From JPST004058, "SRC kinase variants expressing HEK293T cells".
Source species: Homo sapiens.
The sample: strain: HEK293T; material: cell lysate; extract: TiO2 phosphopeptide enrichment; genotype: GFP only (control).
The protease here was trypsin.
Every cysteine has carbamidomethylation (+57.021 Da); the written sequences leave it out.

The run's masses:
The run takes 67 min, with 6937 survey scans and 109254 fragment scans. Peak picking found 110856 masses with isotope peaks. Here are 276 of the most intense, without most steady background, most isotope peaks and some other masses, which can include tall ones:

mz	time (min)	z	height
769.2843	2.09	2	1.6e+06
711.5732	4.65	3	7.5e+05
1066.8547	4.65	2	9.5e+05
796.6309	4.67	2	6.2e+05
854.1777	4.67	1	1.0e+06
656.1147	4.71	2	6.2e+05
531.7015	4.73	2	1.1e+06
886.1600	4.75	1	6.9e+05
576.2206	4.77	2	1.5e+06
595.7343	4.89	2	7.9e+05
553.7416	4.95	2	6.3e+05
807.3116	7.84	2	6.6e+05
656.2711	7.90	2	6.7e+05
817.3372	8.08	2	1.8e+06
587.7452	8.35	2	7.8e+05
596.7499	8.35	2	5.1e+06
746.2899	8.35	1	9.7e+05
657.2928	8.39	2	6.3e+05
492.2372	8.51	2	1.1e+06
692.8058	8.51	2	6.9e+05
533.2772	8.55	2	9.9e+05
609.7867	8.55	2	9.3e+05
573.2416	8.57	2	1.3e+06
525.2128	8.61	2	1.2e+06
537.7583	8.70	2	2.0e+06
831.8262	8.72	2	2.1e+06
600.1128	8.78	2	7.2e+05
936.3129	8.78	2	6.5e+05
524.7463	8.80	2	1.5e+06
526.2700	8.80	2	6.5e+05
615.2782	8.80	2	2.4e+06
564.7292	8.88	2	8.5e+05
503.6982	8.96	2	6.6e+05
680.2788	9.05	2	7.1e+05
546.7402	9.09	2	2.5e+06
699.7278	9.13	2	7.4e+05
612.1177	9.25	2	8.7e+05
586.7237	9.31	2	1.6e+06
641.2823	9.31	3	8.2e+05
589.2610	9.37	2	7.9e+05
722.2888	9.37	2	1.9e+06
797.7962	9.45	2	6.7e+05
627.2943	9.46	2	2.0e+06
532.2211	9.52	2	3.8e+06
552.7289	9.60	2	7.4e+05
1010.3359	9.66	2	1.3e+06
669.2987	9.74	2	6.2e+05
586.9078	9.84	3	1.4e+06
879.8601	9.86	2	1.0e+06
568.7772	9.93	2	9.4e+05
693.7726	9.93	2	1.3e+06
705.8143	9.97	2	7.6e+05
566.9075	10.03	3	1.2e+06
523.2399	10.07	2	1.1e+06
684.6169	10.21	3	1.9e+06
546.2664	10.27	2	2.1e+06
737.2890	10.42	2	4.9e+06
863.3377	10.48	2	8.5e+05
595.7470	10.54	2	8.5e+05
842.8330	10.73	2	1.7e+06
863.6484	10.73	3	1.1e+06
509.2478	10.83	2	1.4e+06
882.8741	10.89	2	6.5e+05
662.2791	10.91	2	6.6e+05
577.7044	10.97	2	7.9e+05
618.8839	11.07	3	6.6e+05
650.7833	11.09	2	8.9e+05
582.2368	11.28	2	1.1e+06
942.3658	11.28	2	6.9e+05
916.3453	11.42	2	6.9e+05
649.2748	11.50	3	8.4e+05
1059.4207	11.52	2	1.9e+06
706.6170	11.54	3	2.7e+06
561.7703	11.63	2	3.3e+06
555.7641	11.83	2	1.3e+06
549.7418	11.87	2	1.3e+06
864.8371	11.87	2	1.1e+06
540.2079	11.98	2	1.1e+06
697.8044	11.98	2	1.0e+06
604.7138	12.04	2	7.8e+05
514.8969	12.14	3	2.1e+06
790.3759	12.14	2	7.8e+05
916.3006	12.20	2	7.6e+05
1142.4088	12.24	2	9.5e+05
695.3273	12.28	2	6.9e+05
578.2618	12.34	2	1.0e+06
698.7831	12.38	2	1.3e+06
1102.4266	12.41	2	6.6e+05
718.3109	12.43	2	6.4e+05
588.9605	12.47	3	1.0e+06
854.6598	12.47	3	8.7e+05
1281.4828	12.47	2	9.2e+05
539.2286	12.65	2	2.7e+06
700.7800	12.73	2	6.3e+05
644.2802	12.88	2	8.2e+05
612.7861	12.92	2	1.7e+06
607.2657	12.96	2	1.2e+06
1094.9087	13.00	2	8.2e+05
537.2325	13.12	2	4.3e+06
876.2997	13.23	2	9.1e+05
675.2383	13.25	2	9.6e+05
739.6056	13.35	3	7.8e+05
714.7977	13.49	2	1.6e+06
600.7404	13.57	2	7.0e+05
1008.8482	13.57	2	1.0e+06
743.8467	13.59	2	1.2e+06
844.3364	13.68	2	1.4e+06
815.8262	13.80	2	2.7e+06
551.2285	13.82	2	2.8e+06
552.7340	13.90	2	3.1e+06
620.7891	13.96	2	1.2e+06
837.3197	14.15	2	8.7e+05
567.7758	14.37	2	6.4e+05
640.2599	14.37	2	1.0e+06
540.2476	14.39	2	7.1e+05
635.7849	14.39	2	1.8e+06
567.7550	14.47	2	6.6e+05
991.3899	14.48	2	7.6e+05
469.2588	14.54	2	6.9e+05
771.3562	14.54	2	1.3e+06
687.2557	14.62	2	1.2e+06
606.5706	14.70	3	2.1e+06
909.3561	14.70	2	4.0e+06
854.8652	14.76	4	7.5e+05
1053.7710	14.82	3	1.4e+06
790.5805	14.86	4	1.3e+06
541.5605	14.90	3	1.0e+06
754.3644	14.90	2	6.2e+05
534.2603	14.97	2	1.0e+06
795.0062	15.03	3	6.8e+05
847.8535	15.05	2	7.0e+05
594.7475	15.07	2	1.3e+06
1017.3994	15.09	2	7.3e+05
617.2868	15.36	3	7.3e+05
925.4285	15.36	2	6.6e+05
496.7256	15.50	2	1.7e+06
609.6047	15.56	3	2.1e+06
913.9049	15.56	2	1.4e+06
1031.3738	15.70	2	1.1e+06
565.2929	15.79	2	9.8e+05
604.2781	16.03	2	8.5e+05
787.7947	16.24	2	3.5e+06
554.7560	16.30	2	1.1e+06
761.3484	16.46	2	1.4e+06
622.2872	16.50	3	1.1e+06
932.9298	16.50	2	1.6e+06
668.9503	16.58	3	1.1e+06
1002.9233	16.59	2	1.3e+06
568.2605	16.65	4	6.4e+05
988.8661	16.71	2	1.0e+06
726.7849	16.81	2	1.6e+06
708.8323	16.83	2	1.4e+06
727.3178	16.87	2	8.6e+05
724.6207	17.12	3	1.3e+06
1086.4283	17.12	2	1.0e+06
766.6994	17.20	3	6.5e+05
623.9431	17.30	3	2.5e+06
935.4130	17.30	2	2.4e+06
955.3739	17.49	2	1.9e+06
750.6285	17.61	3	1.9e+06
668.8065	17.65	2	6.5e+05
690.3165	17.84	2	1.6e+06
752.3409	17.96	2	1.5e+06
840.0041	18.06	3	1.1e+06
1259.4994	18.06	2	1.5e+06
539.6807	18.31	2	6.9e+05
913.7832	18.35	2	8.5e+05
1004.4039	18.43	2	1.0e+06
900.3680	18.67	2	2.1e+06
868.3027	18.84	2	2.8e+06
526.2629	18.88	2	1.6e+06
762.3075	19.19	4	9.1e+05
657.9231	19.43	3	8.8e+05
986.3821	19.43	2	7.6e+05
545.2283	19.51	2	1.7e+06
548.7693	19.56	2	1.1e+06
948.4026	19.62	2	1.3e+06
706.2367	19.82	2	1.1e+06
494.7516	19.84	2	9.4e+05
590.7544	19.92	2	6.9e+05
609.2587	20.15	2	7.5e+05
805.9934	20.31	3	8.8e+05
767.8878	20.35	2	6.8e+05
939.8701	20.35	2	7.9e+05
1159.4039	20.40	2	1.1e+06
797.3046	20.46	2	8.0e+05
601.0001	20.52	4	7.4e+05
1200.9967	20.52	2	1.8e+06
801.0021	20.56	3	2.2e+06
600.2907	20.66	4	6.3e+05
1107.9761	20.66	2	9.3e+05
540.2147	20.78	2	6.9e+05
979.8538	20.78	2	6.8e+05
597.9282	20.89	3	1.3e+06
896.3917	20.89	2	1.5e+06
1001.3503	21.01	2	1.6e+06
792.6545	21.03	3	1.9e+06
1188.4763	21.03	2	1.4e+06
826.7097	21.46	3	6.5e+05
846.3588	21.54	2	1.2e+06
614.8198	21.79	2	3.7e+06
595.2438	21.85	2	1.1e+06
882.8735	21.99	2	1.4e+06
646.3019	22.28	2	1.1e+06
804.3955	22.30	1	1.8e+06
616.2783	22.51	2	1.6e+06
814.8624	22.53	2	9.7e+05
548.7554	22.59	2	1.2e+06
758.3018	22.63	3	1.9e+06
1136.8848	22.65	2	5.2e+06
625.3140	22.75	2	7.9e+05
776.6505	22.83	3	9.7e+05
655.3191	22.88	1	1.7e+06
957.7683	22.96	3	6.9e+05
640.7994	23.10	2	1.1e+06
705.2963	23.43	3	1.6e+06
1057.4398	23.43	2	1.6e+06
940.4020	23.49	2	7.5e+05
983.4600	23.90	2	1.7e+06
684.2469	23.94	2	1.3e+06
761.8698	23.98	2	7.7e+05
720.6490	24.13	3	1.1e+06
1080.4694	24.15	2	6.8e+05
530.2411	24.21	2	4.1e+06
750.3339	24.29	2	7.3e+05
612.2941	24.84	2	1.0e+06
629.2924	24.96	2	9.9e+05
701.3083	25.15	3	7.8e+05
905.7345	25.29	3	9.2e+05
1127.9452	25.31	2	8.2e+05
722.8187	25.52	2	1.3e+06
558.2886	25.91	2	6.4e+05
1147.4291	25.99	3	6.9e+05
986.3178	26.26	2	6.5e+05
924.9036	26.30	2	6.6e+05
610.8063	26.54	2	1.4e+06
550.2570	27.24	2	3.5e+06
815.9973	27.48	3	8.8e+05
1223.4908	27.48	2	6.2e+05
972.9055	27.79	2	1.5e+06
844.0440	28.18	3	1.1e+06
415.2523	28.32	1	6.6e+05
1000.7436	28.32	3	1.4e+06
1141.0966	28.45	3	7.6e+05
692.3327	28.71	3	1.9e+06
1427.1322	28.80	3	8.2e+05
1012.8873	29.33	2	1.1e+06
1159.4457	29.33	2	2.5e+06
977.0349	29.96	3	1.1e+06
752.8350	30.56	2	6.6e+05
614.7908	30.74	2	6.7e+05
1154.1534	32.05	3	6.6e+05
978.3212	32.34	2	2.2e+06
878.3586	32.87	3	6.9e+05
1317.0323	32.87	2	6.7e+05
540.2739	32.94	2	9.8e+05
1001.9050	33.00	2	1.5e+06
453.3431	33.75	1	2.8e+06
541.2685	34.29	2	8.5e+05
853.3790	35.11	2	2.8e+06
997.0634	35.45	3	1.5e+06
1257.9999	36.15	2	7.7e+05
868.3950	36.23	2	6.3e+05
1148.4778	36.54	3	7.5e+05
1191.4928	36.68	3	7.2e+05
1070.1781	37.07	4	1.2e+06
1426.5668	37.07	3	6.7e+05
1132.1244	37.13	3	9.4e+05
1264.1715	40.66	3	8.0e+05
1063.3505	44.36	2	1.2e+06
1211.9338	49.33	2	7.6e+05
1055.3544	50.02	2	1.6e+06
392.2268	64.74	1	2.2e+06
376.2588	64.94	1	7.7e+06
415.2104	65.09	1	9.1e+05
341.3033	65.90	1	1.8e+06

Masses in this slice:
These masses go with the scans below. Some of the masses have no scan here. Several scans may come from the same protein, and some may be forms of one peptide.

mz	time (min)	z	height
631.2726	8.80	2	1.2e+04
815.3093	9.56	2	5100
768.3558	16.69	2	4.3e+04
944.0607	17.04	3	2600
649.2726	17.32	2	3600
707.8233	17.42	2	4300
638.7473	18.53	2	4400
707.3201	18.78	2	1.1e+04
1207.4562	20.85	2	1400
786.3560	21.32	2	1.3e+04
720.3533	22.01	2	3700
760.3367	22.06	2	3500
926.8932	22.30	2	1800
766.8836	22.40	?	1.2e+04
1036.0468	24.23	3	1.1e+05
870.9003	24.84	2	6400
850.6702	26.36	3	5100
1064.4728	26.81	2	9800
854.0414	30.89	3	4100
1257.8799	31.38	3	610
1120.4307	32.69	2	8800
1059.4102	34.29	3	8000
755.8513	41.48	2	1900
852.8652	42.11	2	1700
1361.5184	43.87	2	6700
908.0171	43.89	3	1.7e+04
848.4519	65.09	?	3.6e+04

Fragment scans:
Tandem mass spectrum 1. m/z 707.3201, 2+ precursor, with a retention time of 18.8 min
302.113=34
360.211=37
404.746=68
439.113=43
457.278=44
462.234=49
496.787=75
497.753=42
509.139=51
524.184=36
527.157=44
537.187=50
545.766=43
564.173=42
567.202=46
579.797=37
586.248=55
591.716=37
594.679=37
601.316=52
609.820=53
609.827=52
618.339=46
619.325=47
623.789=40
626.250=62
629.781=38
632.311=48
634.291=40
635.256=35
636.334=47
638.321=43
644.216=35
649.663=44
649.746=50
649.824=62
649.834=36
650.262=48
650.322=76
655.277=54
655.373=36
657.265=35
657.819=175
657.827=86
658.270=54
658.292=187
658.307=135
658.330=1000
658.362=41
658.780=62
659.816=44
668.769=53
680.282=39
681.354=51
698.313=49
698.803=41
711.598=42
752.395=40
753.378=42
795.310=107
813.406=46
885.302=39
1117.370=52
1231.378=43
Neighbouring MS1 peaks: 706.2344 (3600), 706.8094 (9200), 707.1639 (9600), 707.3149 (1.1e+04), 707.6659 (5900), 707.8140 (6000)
Ranking:
- RRS(+79.97)AEDELAMR, 0.60
- something else, 0.40
Source protein: Exosome complex component RRP4 (EXOSC2, Q13868), if the peptide is right
Assignments: y5 at 619.325; b5 at 680.282; b6 at 795.310; y5-H2O at 601.316; prec-H3PO4 2+ at 658.330; prec-H2O 2+ at 698.313; prec-NH3 2+ at 698.803; internal RS(+79.97)AE at 524.184

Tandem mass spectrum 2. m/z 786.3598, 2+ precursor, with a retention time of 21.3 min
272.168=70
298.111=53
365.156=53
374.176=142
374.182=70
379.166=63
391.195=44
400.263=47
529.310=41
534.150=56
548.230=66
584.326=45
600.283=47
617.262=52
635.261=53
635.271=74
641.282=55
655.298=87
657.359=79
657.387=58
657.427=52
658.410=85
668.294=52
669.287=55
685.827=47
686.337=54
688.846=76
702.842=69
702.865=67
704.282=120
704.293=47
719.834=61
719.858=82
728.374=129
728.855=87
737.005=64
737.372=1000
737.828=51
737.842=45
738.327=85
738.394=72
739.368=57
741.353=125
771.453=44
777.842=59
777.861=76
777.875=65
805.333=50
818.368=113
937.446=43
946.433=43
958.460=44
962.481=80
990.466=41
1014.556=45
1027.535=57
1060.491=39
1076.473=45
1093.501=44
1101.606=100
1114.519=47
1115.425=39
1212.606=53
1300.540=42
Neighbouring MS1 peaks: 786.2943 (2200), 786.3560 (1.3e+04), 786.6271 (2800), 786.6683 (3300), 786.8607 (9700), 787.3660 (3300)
Ranking:
- PFESSSS(+79.97)IGAEKPR, 0.98
Source protein: Pericentriolar material 1 protein (PCM1, Q15154)
Assignments: y2 at 272.168; y3 at 400.263; y4 at 529.310; y6 at 657.359; y8 at 937.446; y13 2+ at 737.828; b3 at 374.176; b5 at 548.230; b6 at 635.271; b12 at 1300.540; y10-H2O at 1093.501; y12-H2O 2+ at 655.298; y13-H3PO4 2+ at 688.846; b6-H2O at 617.262; b7-H3PO4 at 704.293; prec-H3PO4 2+ at 737.372; prec-NH3 2+ at 777.842; y13 2+ isotope at 738.327

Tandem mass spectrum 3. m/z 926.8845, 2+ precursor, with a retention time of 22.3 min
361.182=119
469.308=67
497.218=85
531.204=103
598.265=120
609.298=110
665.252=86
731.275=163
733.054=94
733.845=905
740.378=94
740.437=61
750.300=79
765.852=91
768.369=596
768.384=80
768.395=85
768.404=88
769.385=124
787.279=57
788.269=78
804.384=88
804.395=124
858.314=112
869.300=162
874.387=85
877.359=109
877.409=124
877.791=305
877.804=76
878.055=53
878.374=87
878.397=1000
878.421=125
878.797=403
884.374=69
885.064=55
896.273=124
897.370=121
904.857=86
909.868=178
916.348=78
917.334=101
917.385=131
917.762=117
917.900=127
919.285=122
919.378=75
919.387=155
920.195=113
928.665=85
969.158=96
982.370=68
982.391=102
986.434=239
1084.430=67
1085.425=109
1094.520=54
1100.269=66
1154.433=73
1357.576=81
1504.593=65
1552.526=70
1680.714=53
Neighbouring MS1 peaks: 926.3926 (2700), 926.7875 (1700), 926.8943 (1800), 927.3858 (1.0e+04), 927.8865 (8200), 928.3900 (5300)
Ranking:
- MIHDTGIPAECQS(+79.97)GQK via the M+1 peak, 0.70
- something else, 0.30
Source protein: Bridge-like lipid transfer protein family member 1 (BLTP1, Q2LD37), if the peptide is right
Assignments: y6 at 787.279; b4 at 497.218; b5 at 598.265; b7 at 768.369; y9-H3PO4 at 986.434; a7 at 740.378; prec-H3PO4 2+ at 877.409; prec-H2O 2+ at 917.385

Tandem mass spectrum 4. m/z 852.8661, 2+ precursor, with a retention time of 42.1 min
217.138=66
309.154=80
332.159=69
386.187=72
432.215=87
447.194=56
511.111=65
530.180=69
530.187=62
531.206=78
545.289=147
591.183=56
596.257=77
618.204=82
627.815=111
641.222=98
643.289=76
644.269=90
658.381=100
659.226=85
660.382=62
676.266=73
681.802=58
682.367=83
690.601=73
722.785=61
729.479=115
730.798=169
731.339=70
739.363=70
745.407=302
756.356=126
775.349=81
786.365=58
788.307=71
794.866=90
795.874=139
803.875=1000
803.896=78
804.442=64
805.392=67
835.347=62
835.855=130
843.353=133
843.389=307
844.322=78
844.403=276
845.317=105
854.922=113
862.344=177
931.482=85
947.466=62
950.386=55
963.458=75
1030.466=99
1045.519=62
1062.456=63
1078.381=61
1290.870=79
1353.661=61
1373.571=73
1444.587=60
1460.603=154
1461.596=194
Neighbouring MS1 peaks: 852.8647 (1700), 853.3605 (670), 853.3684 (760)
Ranking:
- MISDDNWSLLS(+79.97)SEK, 0.55
- MISDDNWSLLSS(+79.97)EK, 0.45
These differ only in where the modification sits.
Source protein: CASP8-associated protein 2 (CASP8AP2, Q9UKL3)
Assignments under the best match: y4 at 530.187; y6 at 756.356; y7 at 843.389; y11 at 1373.571; y12 at 1460.603; y12 2+ at 730.798; b3 at 332.159; b4 at 447.194; b6 at 676.266; b7 at 862.344; b9 at 1062.456; y4-H3PO4 at 432.215; y5-H3PO4 at 545.289; y6-H3PO4 at 658.381; y7-H3PO4 at 745.407; y8-H3PO4 at 931.482; y9-H3PO4 at 1045.519; y12-H3PO4 2+ at 681.802; b6-NH3 at 659.226; b7-H2O at 844.322; b7-NH3 at 845.317; a2 at 217.138; prec-H3PO4 2+ at 803.875; y12 isotope at 1461.596

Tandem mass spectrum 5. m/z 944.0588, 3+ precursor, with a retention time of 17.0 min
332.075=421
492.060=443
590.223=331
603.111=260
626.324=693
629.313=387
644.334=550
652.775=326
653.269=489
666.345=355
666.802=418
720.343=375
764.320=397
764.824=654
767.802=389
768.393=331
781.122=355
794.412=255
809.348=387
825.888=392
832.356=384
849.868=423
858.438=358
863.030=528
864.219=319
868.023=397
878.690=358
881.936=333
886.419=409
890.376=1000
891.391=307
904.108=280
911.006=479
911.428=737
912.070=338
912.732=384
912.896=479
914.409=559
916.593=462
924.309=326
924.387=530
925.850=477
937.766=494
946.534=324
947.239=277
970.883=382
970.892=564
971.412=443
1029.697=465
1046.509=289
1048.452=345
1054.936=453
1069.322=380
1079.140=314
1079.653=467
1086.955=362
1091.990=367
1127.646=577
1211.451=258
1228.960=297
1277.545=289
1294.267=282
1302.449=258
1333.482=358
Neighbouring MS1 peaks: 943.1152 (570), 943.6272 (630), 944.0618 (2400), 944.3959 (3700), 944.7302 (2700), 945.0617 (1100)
Ranking:
- S(+79.97)RGSGHSQEQPAPQPSGGDPS(+79.97)PPQER, 0.50
- SRGSGHS(+79.97)QEQPAPQPSGGDPS(+79.97)PPQER, 0.05
- something else, 0.45
These differ only in where the modification sits.
Source protein: Caskin-2 (CASKIN2, Q8WXE0), if the peptide is right
Assignments under the best match: y5 at 626.324; y7 at 890.376; y14 2+ at 764.824; y17 2+ at 912.896; b14 2+ at 764.320; b19 2+ at 970.892

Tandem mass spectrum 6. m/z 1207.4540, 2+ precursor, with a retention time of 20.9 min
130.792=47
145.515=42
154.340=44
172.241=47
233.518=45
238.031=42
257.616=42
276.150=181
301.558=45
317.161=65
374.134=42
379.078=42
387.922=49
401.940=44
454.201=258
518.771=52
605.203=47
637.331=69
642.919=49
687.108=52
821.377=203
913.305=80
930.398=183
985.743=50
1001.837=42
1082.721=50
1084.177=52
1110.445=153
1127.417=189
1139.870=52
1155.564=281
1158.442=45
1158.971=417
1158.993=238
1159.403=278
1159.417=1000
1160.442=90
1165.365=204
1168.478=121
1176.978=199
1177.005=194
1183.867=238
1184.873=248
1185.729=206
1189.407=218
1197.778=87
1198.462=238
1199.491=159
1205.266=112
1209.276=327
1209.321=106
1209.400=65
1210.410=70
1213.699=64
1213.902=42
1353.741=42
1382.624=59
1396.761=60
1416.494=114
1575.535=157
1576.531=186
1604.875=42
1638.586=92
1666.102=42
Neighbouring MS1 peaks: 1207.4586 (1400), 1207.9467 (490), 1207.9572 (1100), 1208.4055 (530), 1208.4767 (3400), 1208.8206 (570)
Ranking:
- SLDGLSEACGGAGSS(+79.97)GSAES(+79.97)GAGGGR, 0.15
- SLDGLSEACGGAGSSGS(+79.97)AES(+79.97)GAGGGR, 0.10
- SLDGLSEACGGAGS(+79.97)SGSAES(+79.97)GAGGGR, 0.10
- something else, 0.65
These differ only in where the modification sits.
Source protein: BLOC-1-related complex subunit 6 (BORCS6, Q96GS4), if the peptide is right
Assignments under the best match: prec-H3PO4 2+ at 1158.442; prec-H2O 2+ at 1198.462

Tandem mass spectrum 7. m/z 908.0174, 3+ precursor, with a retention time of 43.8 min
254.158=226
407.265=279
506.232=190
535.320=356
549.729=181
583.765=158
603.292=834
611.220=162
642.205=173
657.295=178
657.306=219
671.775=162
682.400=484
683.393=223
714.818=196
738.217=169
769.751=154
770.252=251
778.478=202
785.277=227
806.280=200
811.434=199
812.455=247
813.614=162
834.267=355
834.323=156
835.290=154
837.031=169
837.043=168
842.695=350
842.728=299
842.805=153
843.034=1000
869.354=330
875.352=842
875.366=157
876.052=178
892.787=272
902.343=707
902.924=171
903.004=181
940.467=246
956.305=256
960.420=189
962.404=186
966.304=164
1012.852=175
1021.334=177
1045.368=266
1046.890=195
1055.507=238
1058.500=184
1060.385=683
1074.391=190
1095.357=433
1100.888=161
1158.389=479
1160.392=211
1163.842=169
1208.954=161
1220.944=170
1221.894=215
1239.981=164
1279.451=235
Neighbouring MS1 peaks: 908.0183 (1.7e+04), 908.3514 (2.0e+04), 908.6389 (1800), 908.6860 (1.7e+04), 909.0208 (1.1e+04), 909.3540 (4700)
Ranking:
- RPDYAPMES(+79.97)S(+79.97)DEEDEEFQFIK, 0.98
Source protein: Microfibrillar-associated protein 1 (MFAP1, P55081)
Assignments: y3 at 407.265; y4 at 535.320; y5 at 682.400; y6 at 811.434; y7 at 940.467; y8 at 1055.507; y10 2+ at 657.295; y11 2+ at 714.818; y16 2+ at 1060.385; b2 at 254.158; b5 at 603.292; b8 at 960.420; b12 2+ at 769.751; b13 2+ at 834.267; b15 2+ at 956.305; b18 2+ at 1158.389; y9-H2O 2+ at 583.765; y17-H3PO4 2+ at 1046.890; b13-H3PO4 2+ at 785.277; b14-H3PO4 2+ at 842.805; b17-H3PO4 2+ at 1045.368; b20-H2O 2+ at 1279.451; prec-H3PO4 3+ at 875.352; prec-NH3 3+ at 902.343; b12 2+ isotope at 770.252

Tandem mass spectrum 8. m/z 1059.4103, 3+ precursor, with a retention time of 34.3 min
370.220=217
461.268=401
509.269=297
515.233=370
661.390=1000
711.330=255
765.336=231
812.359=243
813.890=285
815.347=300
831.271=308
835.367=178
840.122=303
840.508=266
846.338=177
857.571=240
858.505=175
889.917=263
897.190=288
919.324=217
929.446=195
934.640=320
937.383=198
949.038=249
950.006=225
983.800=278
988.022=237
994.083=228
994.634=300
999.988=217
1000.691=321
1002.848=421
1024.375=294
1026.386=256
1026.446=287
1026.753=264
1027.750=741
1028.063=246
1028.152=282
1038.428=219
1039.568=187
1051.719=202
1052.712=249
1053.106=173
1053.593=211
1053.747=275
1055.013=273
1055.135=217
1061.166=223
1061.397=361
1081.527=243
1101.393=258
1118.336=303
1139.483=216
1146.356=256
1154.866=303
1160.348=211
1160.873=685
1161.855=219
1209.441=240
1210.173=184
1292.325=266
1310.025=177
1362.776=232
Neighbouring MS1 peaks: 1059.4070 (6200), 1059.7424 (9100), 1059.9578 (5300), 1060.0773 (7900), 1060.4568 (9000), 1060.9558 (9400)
Ranking:
- NVRS(+79.97)DIS(+79.97)DQEEDEES(+79.97)EGCPVSINLSK, 0.40
- something else, 0.60
Source protein: Pericentriolar material 1 protein (PCM1, Q15154), if the peptide is right
Assignments: y4 at 461.268; y6 at 661.390; y9 2+ at 509.269; b3 at 370.220; b6 at 765.336; b18 2+ at 1160.348; b16-H3PO4 2+ at 1002.848; b20-H3PO4 2+ at 1209.441; prec-H3PO4 3+ at 1026.753; prec-NH3 3+ at 1053.747

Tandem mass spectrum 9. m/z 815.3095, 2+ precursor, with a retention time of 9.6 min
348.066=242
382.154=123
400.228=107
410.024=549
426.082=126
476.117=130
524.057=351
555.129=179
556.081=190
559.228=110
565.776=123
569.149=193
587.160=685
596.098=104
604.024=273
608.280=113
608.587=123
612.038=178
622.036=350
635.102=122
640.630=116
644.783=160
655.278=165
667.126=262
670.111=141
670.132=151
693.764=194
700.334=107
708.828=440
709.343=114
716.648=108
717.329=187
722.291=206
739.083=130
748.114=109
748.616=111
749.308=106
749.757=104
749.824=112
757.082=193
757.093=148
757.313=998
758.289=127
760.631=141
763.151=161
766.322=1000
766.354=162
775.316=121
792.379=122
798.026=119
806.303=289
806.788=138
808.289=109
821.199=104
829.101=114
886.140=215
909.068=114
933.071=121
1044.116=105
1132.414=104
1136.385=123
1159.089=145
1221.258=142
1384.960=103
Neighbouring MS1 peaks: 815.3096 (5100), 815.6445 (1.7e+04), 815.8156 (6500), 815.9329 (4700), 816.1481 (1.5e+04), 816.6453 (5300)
Ranking:
- DQHLNNS(+79.97)SSS(+79.97)PQR, 0.25
- DQHLNNSS(+79.97)SS(+79.97)PQR, 0.20
- DQHLNNSSS(+79.97)S(+79.97)PQR, 0.20
- DQHLNNS(+79.97)SS(+79.97)SPQR, 0.10
- something else, 0.25
These differ only in where the modification sits.
Source protein: Pericentriolar material 1 protein (PCM1, Q15154), if the peptide is right
Assignments under the best match: y3 at 400.228; y9 at 1136.385; y11 2+ at 693.764; b5 at 608.280; y11-H3PO4 2+ at 644.783; b10-H3PO4 at 1132.414; prec-H3PO4 2+ at 766.322; prec-H2O 2+ at 806.303; prec-NH3 2+ at 806.788

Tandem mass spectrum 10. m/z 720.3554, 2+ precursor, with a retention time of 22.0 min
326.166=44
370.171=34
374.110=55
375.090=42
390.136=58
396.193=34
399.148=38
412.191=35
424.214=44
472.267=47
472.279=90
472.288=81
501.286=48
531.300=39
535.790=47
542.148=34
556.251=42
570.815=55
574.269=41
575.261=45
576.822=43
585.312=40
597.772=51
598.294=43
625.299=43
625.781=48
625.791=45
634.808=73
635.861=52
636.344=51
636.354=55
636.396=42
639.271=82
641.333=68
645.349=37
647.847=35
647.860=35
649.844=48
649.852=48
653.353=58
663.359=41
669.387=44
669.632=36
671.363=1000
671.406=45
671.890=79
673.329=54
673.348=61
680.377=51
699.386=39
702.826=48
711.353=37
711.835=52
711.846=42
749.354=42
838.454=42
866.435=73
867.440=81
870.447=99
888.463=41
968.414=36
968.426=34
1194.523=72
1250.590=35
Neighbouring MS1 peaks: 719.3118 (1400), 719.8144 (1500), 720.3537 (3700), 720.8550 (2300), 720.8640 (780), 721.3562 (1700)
Ranking:
- ATQCLVKS(+79.97)PEVK, 0.99
Source protein: WD repeat-containing protein 62 (WDR62, O43379)
Assignments: y4 at 472.279; y5 at 639.271; y7 at 866.435; b5 at 574.269; b6 at 673.329; b8 at 968.426; b10 at 1194.523; b10 2+ at 597.772; y6-H3PO4 at 669.387; y6-H2O at 749.354; y10-NH3 at 1250.590; y10-H3PO4 2+ at 585.312; y10-H2O 2+ at 625.299; y10-NH3 2+ at 625.791; b5-H2O at 556.251; b8-H3PO4 at 870.447; prec-H3PO4 2+ at 671.363; prec-H2O 2+ at 711.353; prec-NH3 2+ at 711.835; internal CLVK at 501.286; y7 isotope at 867.440

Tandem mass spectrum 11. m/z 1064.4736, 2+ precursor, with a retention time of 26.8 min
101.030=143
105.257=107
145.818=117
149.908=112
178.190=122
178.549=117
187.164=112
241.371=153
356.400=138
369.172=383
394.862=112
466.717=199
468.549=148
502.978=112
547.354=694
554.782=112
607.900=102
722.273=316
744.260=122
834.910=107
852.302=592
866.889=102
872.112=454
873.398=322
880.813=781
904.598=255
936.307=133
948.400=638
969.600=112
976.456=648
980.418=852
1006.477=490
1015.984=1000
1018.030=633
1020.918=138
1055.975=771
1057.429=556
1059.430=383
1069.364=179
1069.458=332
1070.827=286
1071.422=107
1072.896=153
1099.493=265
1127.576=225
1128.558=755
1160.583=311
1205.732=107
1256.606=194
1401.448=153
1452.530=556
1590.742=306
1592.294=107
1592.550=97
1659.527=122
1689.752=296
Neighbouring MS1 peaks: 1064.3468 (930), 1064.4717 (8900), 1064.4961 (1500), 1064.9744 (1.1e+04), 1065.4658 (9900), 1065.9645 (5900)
Ranking:
- APEAAVSEDGKS(+79.97)DDELLSSK, 0.50
- APEAAVSEDGKSDDELLSS(+79.97)K, 0.20
- APEAAVSEDGKSDDELLS(+79.97)SK, 0.15
- APEAAVS(+79.97)EDGKSDDELLSSK, 0.05
These differ only in where the modification sits.
Source protein: Neuron navigator 1 (NAV1, Q8NEY1)
Assignments under the best match: y5 at 547.354; y18 2+ at 980.418; b4 at 369.172; b14 at 1452.530; y11-H3PO4 at 1160.583; y15-H3PO4 at 1590.742; prec-NH3 2+ at 1055.975

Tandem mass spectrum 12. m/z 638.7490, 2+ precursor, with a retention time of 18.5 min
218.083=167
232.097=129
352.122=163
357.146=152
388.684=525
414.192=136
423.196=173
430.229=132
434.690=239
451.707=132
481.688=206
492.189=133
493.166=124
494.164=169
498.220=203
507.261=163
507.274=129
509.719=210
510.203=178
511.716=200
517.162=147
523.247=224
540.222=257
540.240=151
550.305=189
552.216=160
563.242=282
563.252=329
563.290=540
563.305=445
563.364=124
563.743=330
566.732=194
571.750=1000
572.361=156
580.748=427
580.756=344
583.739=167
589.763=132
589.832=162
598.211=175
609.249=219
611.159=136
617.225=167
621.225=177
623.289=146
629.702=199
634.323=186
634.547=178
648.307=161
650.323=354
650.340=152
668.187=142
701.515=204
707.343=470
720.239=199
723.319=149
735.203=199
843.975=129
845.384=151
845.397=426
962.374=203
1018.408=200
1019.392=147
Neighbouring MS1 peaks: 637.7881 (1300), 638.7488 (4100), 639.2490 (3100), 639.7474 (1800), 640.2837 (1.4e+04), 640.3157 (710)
Ranking:
- EEGSS(+79.97)GSGPSFR, 0.45
- EEGS(+79.97)SGSGPSFR, 0.45
These differ only in where the modification sits.
Source protein: M-phase inducer phosphatase 3 (CDC25C, P30307)
Assignments under the best match: y5 at 563.290; y6 at 650.323; y7 at 707.343; y10 at 1018.408; y8-H3PO4 2+ at 388.684; prec-H3PO4 2+ at 589.763

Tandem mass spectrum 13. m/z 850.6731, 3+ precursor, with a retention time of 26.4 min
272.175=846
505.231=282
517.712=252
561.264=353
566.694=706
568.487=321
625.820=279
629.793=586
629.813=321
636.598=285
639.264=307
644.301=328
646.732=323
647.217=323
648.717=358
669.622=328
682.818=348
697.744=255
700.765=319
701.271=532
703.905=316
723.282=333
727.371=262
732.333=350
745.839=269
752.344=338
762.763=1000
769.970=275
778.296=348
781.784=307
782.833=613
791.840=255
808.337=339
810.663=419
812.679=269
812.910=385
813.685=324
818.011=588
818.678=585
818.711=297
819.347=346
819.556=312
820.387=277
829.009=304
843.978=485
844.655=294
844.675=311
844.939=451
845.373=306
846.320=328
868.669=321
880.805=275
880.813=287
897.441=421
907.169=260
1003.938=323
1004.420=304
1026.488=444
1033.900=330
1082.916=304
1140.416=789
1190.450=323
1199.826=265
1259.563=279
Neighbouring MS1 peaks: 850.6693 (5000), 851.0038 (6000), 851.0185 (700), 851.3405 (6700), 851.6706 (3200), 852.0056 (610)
Ranking:
- GSQVTHSSLEMTCYDS(+79.97)DDANPR, 0.85
- GSQVTHSSLEMTCY(+79.97)DSDDANPR, 0.05
These differ only in where the modification sits.
Source protein: Neuron navigator 1 (NAV1, Q8NEY1)
Assignments under the best match: y2 at 272.175; y9 2+ at 566.694; y12 2+ at 762.763; b9 at 897.441; b10 at 1026.488; b12 2+ at 629.793; b19 2+ at 1082.916; y9-H3PO4 2+ at 517.712; y13-H3PO4 2+ at 778.296; b10-NH3 2+ at 505.231; b14-NH3 2+ at 782.833; b19-H3PO4 2+ at 1033.900; prec-H3PO4 3+ at 818.011; prec-H2O 3+ at 844.655

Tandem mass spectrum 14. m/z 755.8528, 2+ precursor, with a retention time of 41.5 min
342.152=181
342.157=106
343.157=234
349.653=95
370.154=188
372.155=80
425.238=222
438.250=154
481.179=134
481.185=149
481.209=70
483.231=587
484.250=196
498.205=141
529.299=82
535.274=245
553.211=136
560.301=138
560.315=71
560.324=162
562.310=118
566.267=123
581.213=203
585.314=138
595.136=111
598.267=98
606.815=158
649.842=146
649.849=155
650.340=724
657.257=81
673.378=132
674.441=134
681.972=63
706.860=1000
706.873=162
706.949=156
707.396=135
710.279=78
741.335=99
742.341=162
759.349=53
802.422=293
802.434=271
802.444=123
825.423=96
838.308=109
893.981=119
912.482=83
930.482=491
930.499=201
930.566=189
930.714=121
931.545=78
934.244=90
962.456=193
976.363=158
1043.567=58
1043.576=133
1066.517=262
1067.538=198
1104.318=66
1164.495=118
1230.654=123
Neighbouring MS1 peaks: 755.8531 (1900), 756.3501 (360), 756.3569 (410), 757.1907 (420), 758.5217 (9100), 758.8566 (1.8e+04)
Ranking:
- GGS(+79.97)WIQEINVAEK, 0.99
Source protein: DNA-dependent protein kinase catalytic subunit (PRKDC, P78527)
Assignments: y5 at 560.301; y6 at 673.378; y7 at 802.434; y8 at 930.482; y9 at 1043.576; b5 at 581.213; b7 at 838.308; b10 at 1164.495; y8-H2O at 912.482; y10-NH3 2+ at 606.815; y11-H3PO4 2+ at 649.842; b4-H3PO4 at 370.154; b5-H3PO4 at 483.231; b10-H3PO4 at 1066.517; a5 at 553.211; prec-H3PO4 2+ at 706.860

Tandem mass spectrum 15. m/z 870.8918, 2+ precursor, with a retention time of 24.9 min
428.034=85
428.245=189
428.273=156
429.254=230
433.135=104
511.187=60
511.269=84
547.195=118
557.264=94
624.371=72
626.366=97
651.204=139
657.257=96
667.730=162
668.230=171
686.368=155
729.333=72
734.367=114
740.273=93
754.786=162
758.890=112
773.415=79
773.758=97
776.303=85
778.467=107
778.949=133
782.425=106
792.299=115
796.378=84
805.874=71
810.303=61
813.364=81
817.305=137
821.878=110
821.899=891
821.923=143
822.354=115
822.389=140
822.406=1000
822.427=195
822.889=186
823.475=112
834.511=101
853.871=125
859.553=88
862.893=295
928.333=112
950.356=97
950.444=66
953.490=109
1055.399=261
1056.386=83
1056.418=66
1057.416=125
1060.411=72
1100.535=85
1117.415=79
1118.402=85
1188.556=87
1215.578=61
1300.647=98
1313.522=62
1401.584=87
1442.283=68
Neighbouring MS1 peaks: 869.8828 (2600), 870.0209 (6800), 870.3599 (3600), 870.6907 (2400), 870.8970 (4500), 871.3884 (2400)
Ranking:
- S(+79.97)QSRSNS(+79.97)PLPVPPSK, 0.55
- SQS(+79.97)RSNS(+79.97)PLPVPPSK, 0.20
- SQSRS(+79.97)NS(+79.97)PLPVPPSK, 0.10
- something else, 0.15
These differ only in where the modification sits.
Source protein: Serine/arginine-rich splicing factor 6 (SRSF6, Q13247)
Assignments under the best match: y4 at 428.245; y6 at 624.371; y8 at 834.511; b6 at 740.273; b9 at 1117.415; b11 at 1313.522; b11 2+ at 657.257; prec-H3PO4 2+ at 821.899

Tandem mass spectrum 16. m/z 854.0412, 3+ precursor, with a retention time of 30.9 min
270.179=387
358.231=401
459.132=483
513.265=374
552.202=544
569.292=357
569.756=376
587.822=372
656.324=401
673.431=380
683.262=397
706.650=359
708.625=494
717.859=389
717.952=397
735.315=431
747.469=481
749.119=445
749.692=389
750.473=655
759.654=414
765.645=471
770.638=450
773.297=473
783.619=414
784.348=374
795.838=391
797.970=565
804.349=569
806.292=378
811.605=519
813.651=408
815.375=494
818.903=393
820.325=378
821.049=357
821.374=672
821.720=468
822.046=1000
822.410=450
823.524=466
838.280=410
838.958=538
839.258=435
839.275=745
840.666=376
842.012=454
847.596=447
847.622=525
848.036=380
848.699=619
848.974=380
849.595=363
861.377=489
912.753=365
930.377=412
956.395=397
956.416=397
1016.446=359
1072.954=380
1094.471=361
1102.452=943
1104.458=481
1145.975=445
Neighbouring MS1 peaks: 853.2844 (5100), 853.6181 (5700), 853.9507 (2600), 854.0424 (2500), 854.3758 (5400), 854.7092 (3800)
Ranking:
- VGLSPDSPAGDRNSVGS(+79.97)EGS(+79.97)VGSIR, 0.15
- VGLSPDSPAGDRNS(+79.97)VGS(+79.97)EGSVGSIR, 0.10
- VGLSPDSPAGDRNS(+79.97)VGSEGS(+79.97)VGSIR, 0.10
- VGLSPDS(+79.97)PAGDRNSVGS(+79.97)EGSVGSIR, 0.05
- something else, 0.60
These differ only in where the modification sits.
Source protein: Caskin-2 (CASKIN2, Q8WXE0), if the peptide is right
Assignments under the best match: y21 2+ at 1102.452; y22 2+ at 1145.975; b3 at 270.179; b6 at 569.292; b7 at 656.324; prec-H3PO4 3+ at 821.374; prec-H2O 3+ at 848.036

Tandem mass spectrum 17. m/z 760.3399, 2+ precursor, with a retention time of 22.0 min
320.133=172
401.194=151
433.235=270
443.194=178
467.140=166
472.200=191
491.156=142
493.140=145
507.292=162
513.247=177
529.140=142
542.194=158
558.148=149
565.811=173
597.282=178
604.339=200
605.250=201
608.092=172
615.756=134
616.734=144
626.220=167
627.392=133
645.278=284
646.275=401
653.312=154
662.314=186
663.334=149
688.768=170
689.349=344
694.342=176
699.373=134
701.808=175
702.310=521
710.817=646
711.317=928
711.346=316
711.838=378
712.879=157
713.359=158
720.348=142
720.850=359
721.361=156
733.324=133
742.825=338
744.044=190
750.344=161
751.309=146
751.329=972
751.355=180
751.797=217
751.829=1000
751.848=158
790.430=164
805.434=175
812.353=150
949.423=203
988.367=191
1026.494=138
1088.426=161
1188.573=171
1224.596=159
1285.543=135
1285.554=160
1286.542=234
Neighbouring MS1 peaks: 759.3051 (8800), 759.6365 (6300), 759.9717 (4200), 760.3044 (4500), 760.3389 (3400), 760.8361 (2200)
Ranking:
- HPS(+79.97)SPECLVSAQK, 0.50
- HPSS(+79.97)PECLVSAQK, 0.35
These differ only in where the modification sits.
Source protein: Nuclear mitotic apparatus protein 1 (NUMA1, Q14980)
Assignments under the best match: y4 at 433.235; y7 at 805.434; y11 at 1285.554; b8 at 988.367; y6-H2O at 627.392; prec-H3PO4 2+ at 711.346; prec-H2O 2+ at 751.329; prec-NH3 2+ at 751.829

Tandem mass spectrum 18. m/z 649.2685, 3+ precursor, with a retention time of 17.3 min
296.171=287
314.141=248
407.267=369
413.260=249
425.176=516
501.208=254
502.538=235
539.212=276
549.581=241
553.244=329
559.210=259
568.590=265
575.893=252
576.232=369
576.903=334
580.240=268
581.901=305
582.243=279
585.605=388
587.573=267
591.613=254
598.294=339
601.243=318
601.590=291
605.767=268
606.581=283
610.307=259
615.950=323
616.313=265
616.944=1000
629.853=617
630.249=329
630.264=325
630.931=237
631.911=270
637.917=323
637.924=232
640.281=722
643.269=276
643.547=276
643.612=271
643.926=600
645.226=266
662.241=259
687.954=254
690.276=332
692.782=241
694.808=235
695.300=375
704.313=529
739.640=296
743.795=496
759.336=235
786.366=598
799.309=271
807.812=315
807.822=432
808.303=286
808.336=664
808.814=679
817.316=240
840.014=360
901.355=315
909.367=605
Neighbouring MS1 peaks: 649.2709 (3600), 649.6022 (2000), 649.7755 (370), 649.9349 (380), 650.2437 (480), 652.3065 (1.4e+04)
Ranking:
- GAGQQQS(+79.97)QEM(+15.99)MEVDRR, 0.30
- GAGQQQS(+79.97)QEMM(+15.99)EVDRR, 0.30
- something else, 0.40
These differ only in where the modification sits.
Source protein: Protein phosphatase 1 regulatory subunit 7 (PPP1R7, Q15435), if the peptide is right
Assignments under the best match: y13 3+ at 587.573; y14 2+ at 909.367; y14 3+ at 606.581; y15 3+ at 630.264; b4 at 314.141; y11-H2O 2+ at 743.795; y12-H2O 2+ at 807.822; y12-NH3 2+ at 808.303; b5-NH3 at 425.176; b6-NH3 at 553.244; prec-H2O 3+ at 643.269

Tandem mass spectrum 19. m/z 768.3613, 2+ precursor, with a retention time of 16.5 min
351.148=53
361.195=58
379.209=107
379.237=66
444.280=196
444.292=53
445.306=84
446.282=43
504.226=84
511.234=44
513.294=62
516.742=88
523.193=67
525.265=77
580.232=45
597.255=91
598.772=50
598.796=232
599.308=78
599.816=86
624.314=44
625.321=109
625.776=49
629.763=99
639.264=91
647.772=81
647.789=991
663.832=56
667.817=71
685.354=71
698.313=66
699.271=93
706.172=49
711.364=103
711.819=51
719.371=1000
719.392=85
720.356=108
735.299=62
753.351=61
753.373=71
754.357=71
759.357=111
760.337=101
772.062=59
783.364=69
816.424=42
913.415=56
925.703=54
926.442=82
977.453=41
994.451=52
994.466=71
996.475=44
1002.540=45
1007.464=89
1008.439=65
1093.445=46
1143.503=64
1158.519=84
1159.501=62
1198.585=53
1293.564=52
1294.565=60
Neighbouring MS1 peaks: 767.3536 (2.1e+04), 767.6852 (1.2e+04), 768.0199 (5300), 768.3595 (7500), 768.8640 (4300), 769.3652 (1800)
Ranking:
- LQHGSTETAS(+79.97)PSIK, 0.90
- LQHGSTET(+79.97)ASPSIK, 0.10
These differ only in where the modification sits.
Source protein: Neuron navigator 1 (NAV1, Q8NEY1)
Assignments under the best match: y4 at 444.280; y7 at 783.364; y12 at 1294.565; y12 2+ at 647.789; y13 2+ at 711.819; b3 at 379.209; b6 at 624.314; b7 at 753.351; y5-H3PO4 at 513.294; y12-H3PO4 2+ at 598.796; y12-NH3 2+ at 639.264; b3-H2O at 361.195; b10-H3PO4 at 994.466; b12-H2O 2+ at 629.763; prec-H3PO4 2+ at 719.371; prec-H2O 2+ at 759.357

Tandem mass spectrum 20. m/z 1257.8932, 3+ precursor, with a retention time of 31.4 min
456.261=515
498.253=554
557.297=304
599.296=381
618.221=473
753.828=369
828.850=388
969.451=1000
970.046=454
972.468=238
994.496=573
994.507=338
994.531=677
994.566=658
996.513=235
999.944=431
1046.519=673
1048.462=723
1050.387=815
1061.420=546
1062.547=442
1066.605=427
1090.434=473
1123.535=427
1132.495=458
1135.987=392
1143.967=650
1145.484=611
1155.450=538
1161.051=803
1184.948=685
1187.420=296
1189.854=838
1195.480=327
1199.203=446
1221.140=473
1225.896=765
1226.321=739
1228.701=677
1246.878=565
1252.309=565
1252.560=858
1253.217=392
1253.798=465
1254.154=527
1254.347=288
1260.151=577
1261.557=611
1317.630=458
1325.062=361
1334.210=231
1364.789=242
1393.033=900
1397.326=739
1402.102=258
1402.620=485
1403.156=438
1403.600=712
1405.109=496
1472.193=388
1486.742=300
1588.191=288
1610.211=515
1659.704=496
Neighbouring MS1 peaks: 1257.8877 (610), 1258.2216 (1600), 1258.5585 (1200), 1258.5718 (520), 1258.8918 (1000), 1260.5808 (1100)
Ranking:
- TLSEPAGPSEPPGPPAPAGPASDT(+79.97)EEEEPGPEGTPPSR, 0.40
- TLSEPAGPSEPPGPPAPAGPAS(+79.97)DTEEEEPGPEGTPPSR, 0.20
- something else, 0.40
These differ only in where the modification sits.
Source protein: Caskin-2 (CASKIN2, Q8WXE0), if the peptide is right
Assignments under the best match: y4 at 456.261; y5 at 557.297; y10 at 994.496; y11 at 1123.535; y12 at 1252.560; y22 2+ at 1143.967; y28 2+ at 1402.102; b6 at 599.296; b10 at 969.451; b14 at 1317.630

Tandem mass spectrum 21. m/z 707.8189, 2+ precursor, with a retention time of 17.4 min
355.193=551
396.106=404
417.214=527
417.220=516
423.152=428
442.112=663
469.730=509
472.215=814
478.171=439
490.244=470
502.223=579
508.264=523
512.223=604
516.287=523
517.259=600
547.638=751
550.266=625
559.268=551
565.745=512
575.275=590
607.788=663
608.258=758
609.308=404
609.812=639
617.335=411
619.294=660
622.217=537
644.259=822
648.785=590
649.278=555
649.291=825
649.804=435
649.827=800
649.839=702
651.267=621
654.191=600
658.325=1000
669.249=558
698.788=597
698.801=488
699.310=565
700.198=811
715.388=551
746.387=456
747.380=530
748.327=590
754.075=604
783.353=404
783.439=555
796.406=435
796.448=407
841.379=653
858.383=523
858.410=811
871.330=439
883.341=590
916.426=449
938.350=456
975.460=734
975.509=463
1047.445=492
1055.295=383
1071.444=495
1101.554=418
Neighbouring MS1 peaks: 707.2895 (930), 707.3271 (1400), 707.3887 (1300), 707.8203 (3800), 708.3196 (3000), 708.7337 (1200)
Ranking:
- LSTAS(+79.97)EETVQNR, 0.35
- LST(+79.97)ASEETVQNR, 0.30
- LS(+79.97)TASEETVQNR, 0.25
These differ only in where the modification sits.
Source protein: WD repeat-containing protein 62 (WDR62, O43379)
Assignments under the best match: y3 at 417.220; y4 at 516.287; y5 at 617.335; y6 at 746.387; y11 2+ at 651.267; b6 at 669.249; y7-NH3 at 858.383; b4-H2O at 355.193; prec-H2O 2+ at 698.801

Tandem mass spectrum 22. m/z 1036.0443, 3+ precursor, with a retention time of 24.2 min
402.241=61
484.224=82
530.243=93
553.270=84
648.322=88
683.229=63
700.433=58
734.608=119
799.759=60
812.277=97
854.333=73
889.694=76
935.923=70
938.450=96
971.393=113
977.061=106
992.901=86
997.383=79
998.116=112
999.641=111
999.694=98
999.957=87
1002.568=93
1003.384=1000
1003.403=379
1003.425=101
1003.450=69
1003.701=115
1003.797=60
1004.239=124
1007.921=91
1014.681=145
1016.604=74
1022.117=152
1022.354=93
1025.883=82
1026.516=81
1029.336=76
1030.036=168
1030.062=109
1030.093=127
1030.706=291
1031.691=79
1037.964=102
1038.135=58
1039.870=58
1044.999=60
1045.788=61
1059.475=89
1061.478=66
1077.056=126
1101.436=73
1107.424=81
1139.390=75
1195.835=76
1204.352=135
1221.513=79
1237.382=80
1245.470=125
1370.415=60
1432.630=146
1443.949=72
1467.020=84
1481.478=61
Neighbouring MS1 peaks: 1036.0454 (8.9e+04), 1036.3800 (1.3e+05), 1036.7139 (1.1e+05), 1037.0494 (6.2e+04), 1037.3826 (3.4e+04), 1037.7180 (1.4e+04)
Ranking: no peptide assigned

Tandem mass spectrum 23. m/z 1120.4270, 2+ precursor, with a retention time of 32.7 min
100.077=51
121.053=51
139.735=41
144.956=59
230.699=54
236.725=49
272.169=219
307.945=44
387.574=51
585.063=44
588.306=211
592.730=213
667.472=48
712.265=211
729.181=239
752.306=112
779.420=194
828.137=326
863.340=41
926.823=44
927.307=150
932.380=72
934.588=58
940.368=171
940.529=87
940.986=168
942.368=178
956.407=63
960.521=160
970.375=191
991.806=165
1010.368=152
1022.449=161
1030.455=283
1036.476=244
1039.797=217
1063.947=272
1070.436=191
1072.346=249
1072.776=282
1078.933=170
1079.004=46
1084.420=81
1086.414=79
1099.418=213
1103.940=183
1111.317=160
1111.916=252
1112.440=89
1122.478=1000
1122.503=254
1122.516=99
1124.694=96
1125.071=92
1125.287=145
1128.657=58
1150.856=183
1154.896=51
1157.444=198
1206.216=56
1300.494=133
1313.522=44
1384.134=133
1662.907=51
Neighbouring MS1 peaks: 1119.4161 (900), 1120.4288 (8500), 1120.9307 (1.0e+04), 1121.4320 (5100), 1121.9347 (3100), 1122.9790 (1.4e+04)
Ranking:
- GMGDTYSEVSENSES(+79.97)WEPR, 0.70
- GMGDTYSEVSENS(+79.97)ESWEPR, 0.20
These differ only in where the modification sits.
Source protein: Zinc fingers and homeoboxes protein 3 (ZHX3, Q9H4I2)
Assignments under the best match: y2 at 272.169; y7 at 970.375; y8 at 1084.420; y10 at 1300.494; b7 at 712.265; b9 at 940.368; prec-NH3 2+ at 1111.916

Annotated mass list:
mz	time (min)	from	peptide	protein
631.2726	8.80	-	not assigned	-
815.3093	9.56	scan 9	DQHLNNS(+79.97)SSS(+79.97)PQR (only a guess)	PCM1, if the peptide is right
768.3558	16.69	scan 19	LQHGSTETAS(+79.97)PSIK (site uncertain)	NAV1
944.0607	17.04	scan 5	S(+79.97)RGSGHSQEQPAPQPSGGDPS(+79.97)PPQER (only a guess)	CASKIN2, if the peptide is right
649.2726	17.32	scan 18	GAGQQQS(+79.97)QEM(+15.99)MEVDRR (only a guess)	PPP1R7, if the peptide is right
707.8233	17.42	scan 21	LSTAS(+79.97)EETVQNR (site uncertain)	WDR62
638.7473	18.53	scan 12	EEGSS(+79.97)GSGPSFR (site uncertain)	CDC25C
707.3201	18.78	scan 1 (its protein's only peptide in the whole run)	RRS(+79.97)AEDELAMR (uncertain)	EXOSC2, if the peptide is right (rests on one peptide)
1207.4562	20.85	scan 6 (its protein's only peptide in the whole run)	SLDGLSEACGGAGSS(+79.97)GSAES(+79.97)GAGGGR (only a guess)	BORCS6, if the peptide is right (rests on one peptide)
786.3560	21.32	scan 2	PFESSSS(+79.97)IGAEKPR	PCM1
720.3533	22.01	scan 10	ATQCLVKS(+79.97)PEVK	WDR62
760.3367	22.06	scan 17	HPS(+79.97)SPECLVSAQK (site uncertain)	NUMA1
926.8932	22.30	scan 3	MIHDTGIPAECQS(+79.97)GQK via the M+1 peak (uncertain)	BLTP1, if the peptide is right
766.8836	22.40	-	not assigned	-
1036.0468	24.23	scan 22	not assigned	-
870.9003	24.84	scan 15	S(+79.97)QSRSNS(+79.97)PLPVPPSK (site uncertain)	SRSF6
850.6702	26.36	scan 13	GSQVTHSSLEMTCYDS(+79.97)DDANPR (site uncertain)	NAV1
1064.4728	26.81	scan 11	APEAAVSEDGKS(+79.97)DDELLSSK (site uncertain)	NAV1
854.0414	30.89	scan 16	VGLSPDSPAGDRNSVGS(+79.97)EGS(+79.97)VGSIR (only a guess)	CASKIN2, if the peptide is right
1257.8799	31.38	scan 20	TLSEPAGPSEPPGPPAPAGPASDT(+79.97)EEEEPGPEGTPPSR (only a guess)	CASKIN2, if the peptide is right
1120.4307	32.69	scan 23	GMGDTYSEVSENSES(+79.97)WEPR (site uncertain)	ZHX3
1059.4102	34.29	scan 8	NVRS(+79.97)DIS(+79.97)DQEEDEES(+79.97)EGCPVSINLSK (only a guess)	PCM1, if the peptide is right
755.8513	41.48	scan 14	GGS(+79.97)WIQEINVAEK	PRKDC
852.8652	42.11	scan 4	MISDDNWSLLS(+79.97)SEK (site uncertain)	CASP8AP2
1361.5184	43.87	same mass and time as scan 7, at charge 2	RPDYAPMES(+79.97)S(+79.97)DEEDEEFQFIK	MFAP1
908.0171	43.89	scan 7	RPDYAPMES(+79.97)S(+79.97)DEEDEEFQFIK	MFAP1
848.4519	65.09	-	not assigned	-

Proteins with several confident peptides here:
- Scans 10 and 21: 2 peptides of WD repeat-containing protein 62 (WDR62, O43379). These scans cover residues 48-59 and 1116-1127 of its 1518 residues.
- Scans 11, 13 and 19: 3 peptides of Neuron navigator 1 (NAV1, Q8NEY1). These scans cover residues 188-207, 281-302 and 1256-1269 of its 1877 residues.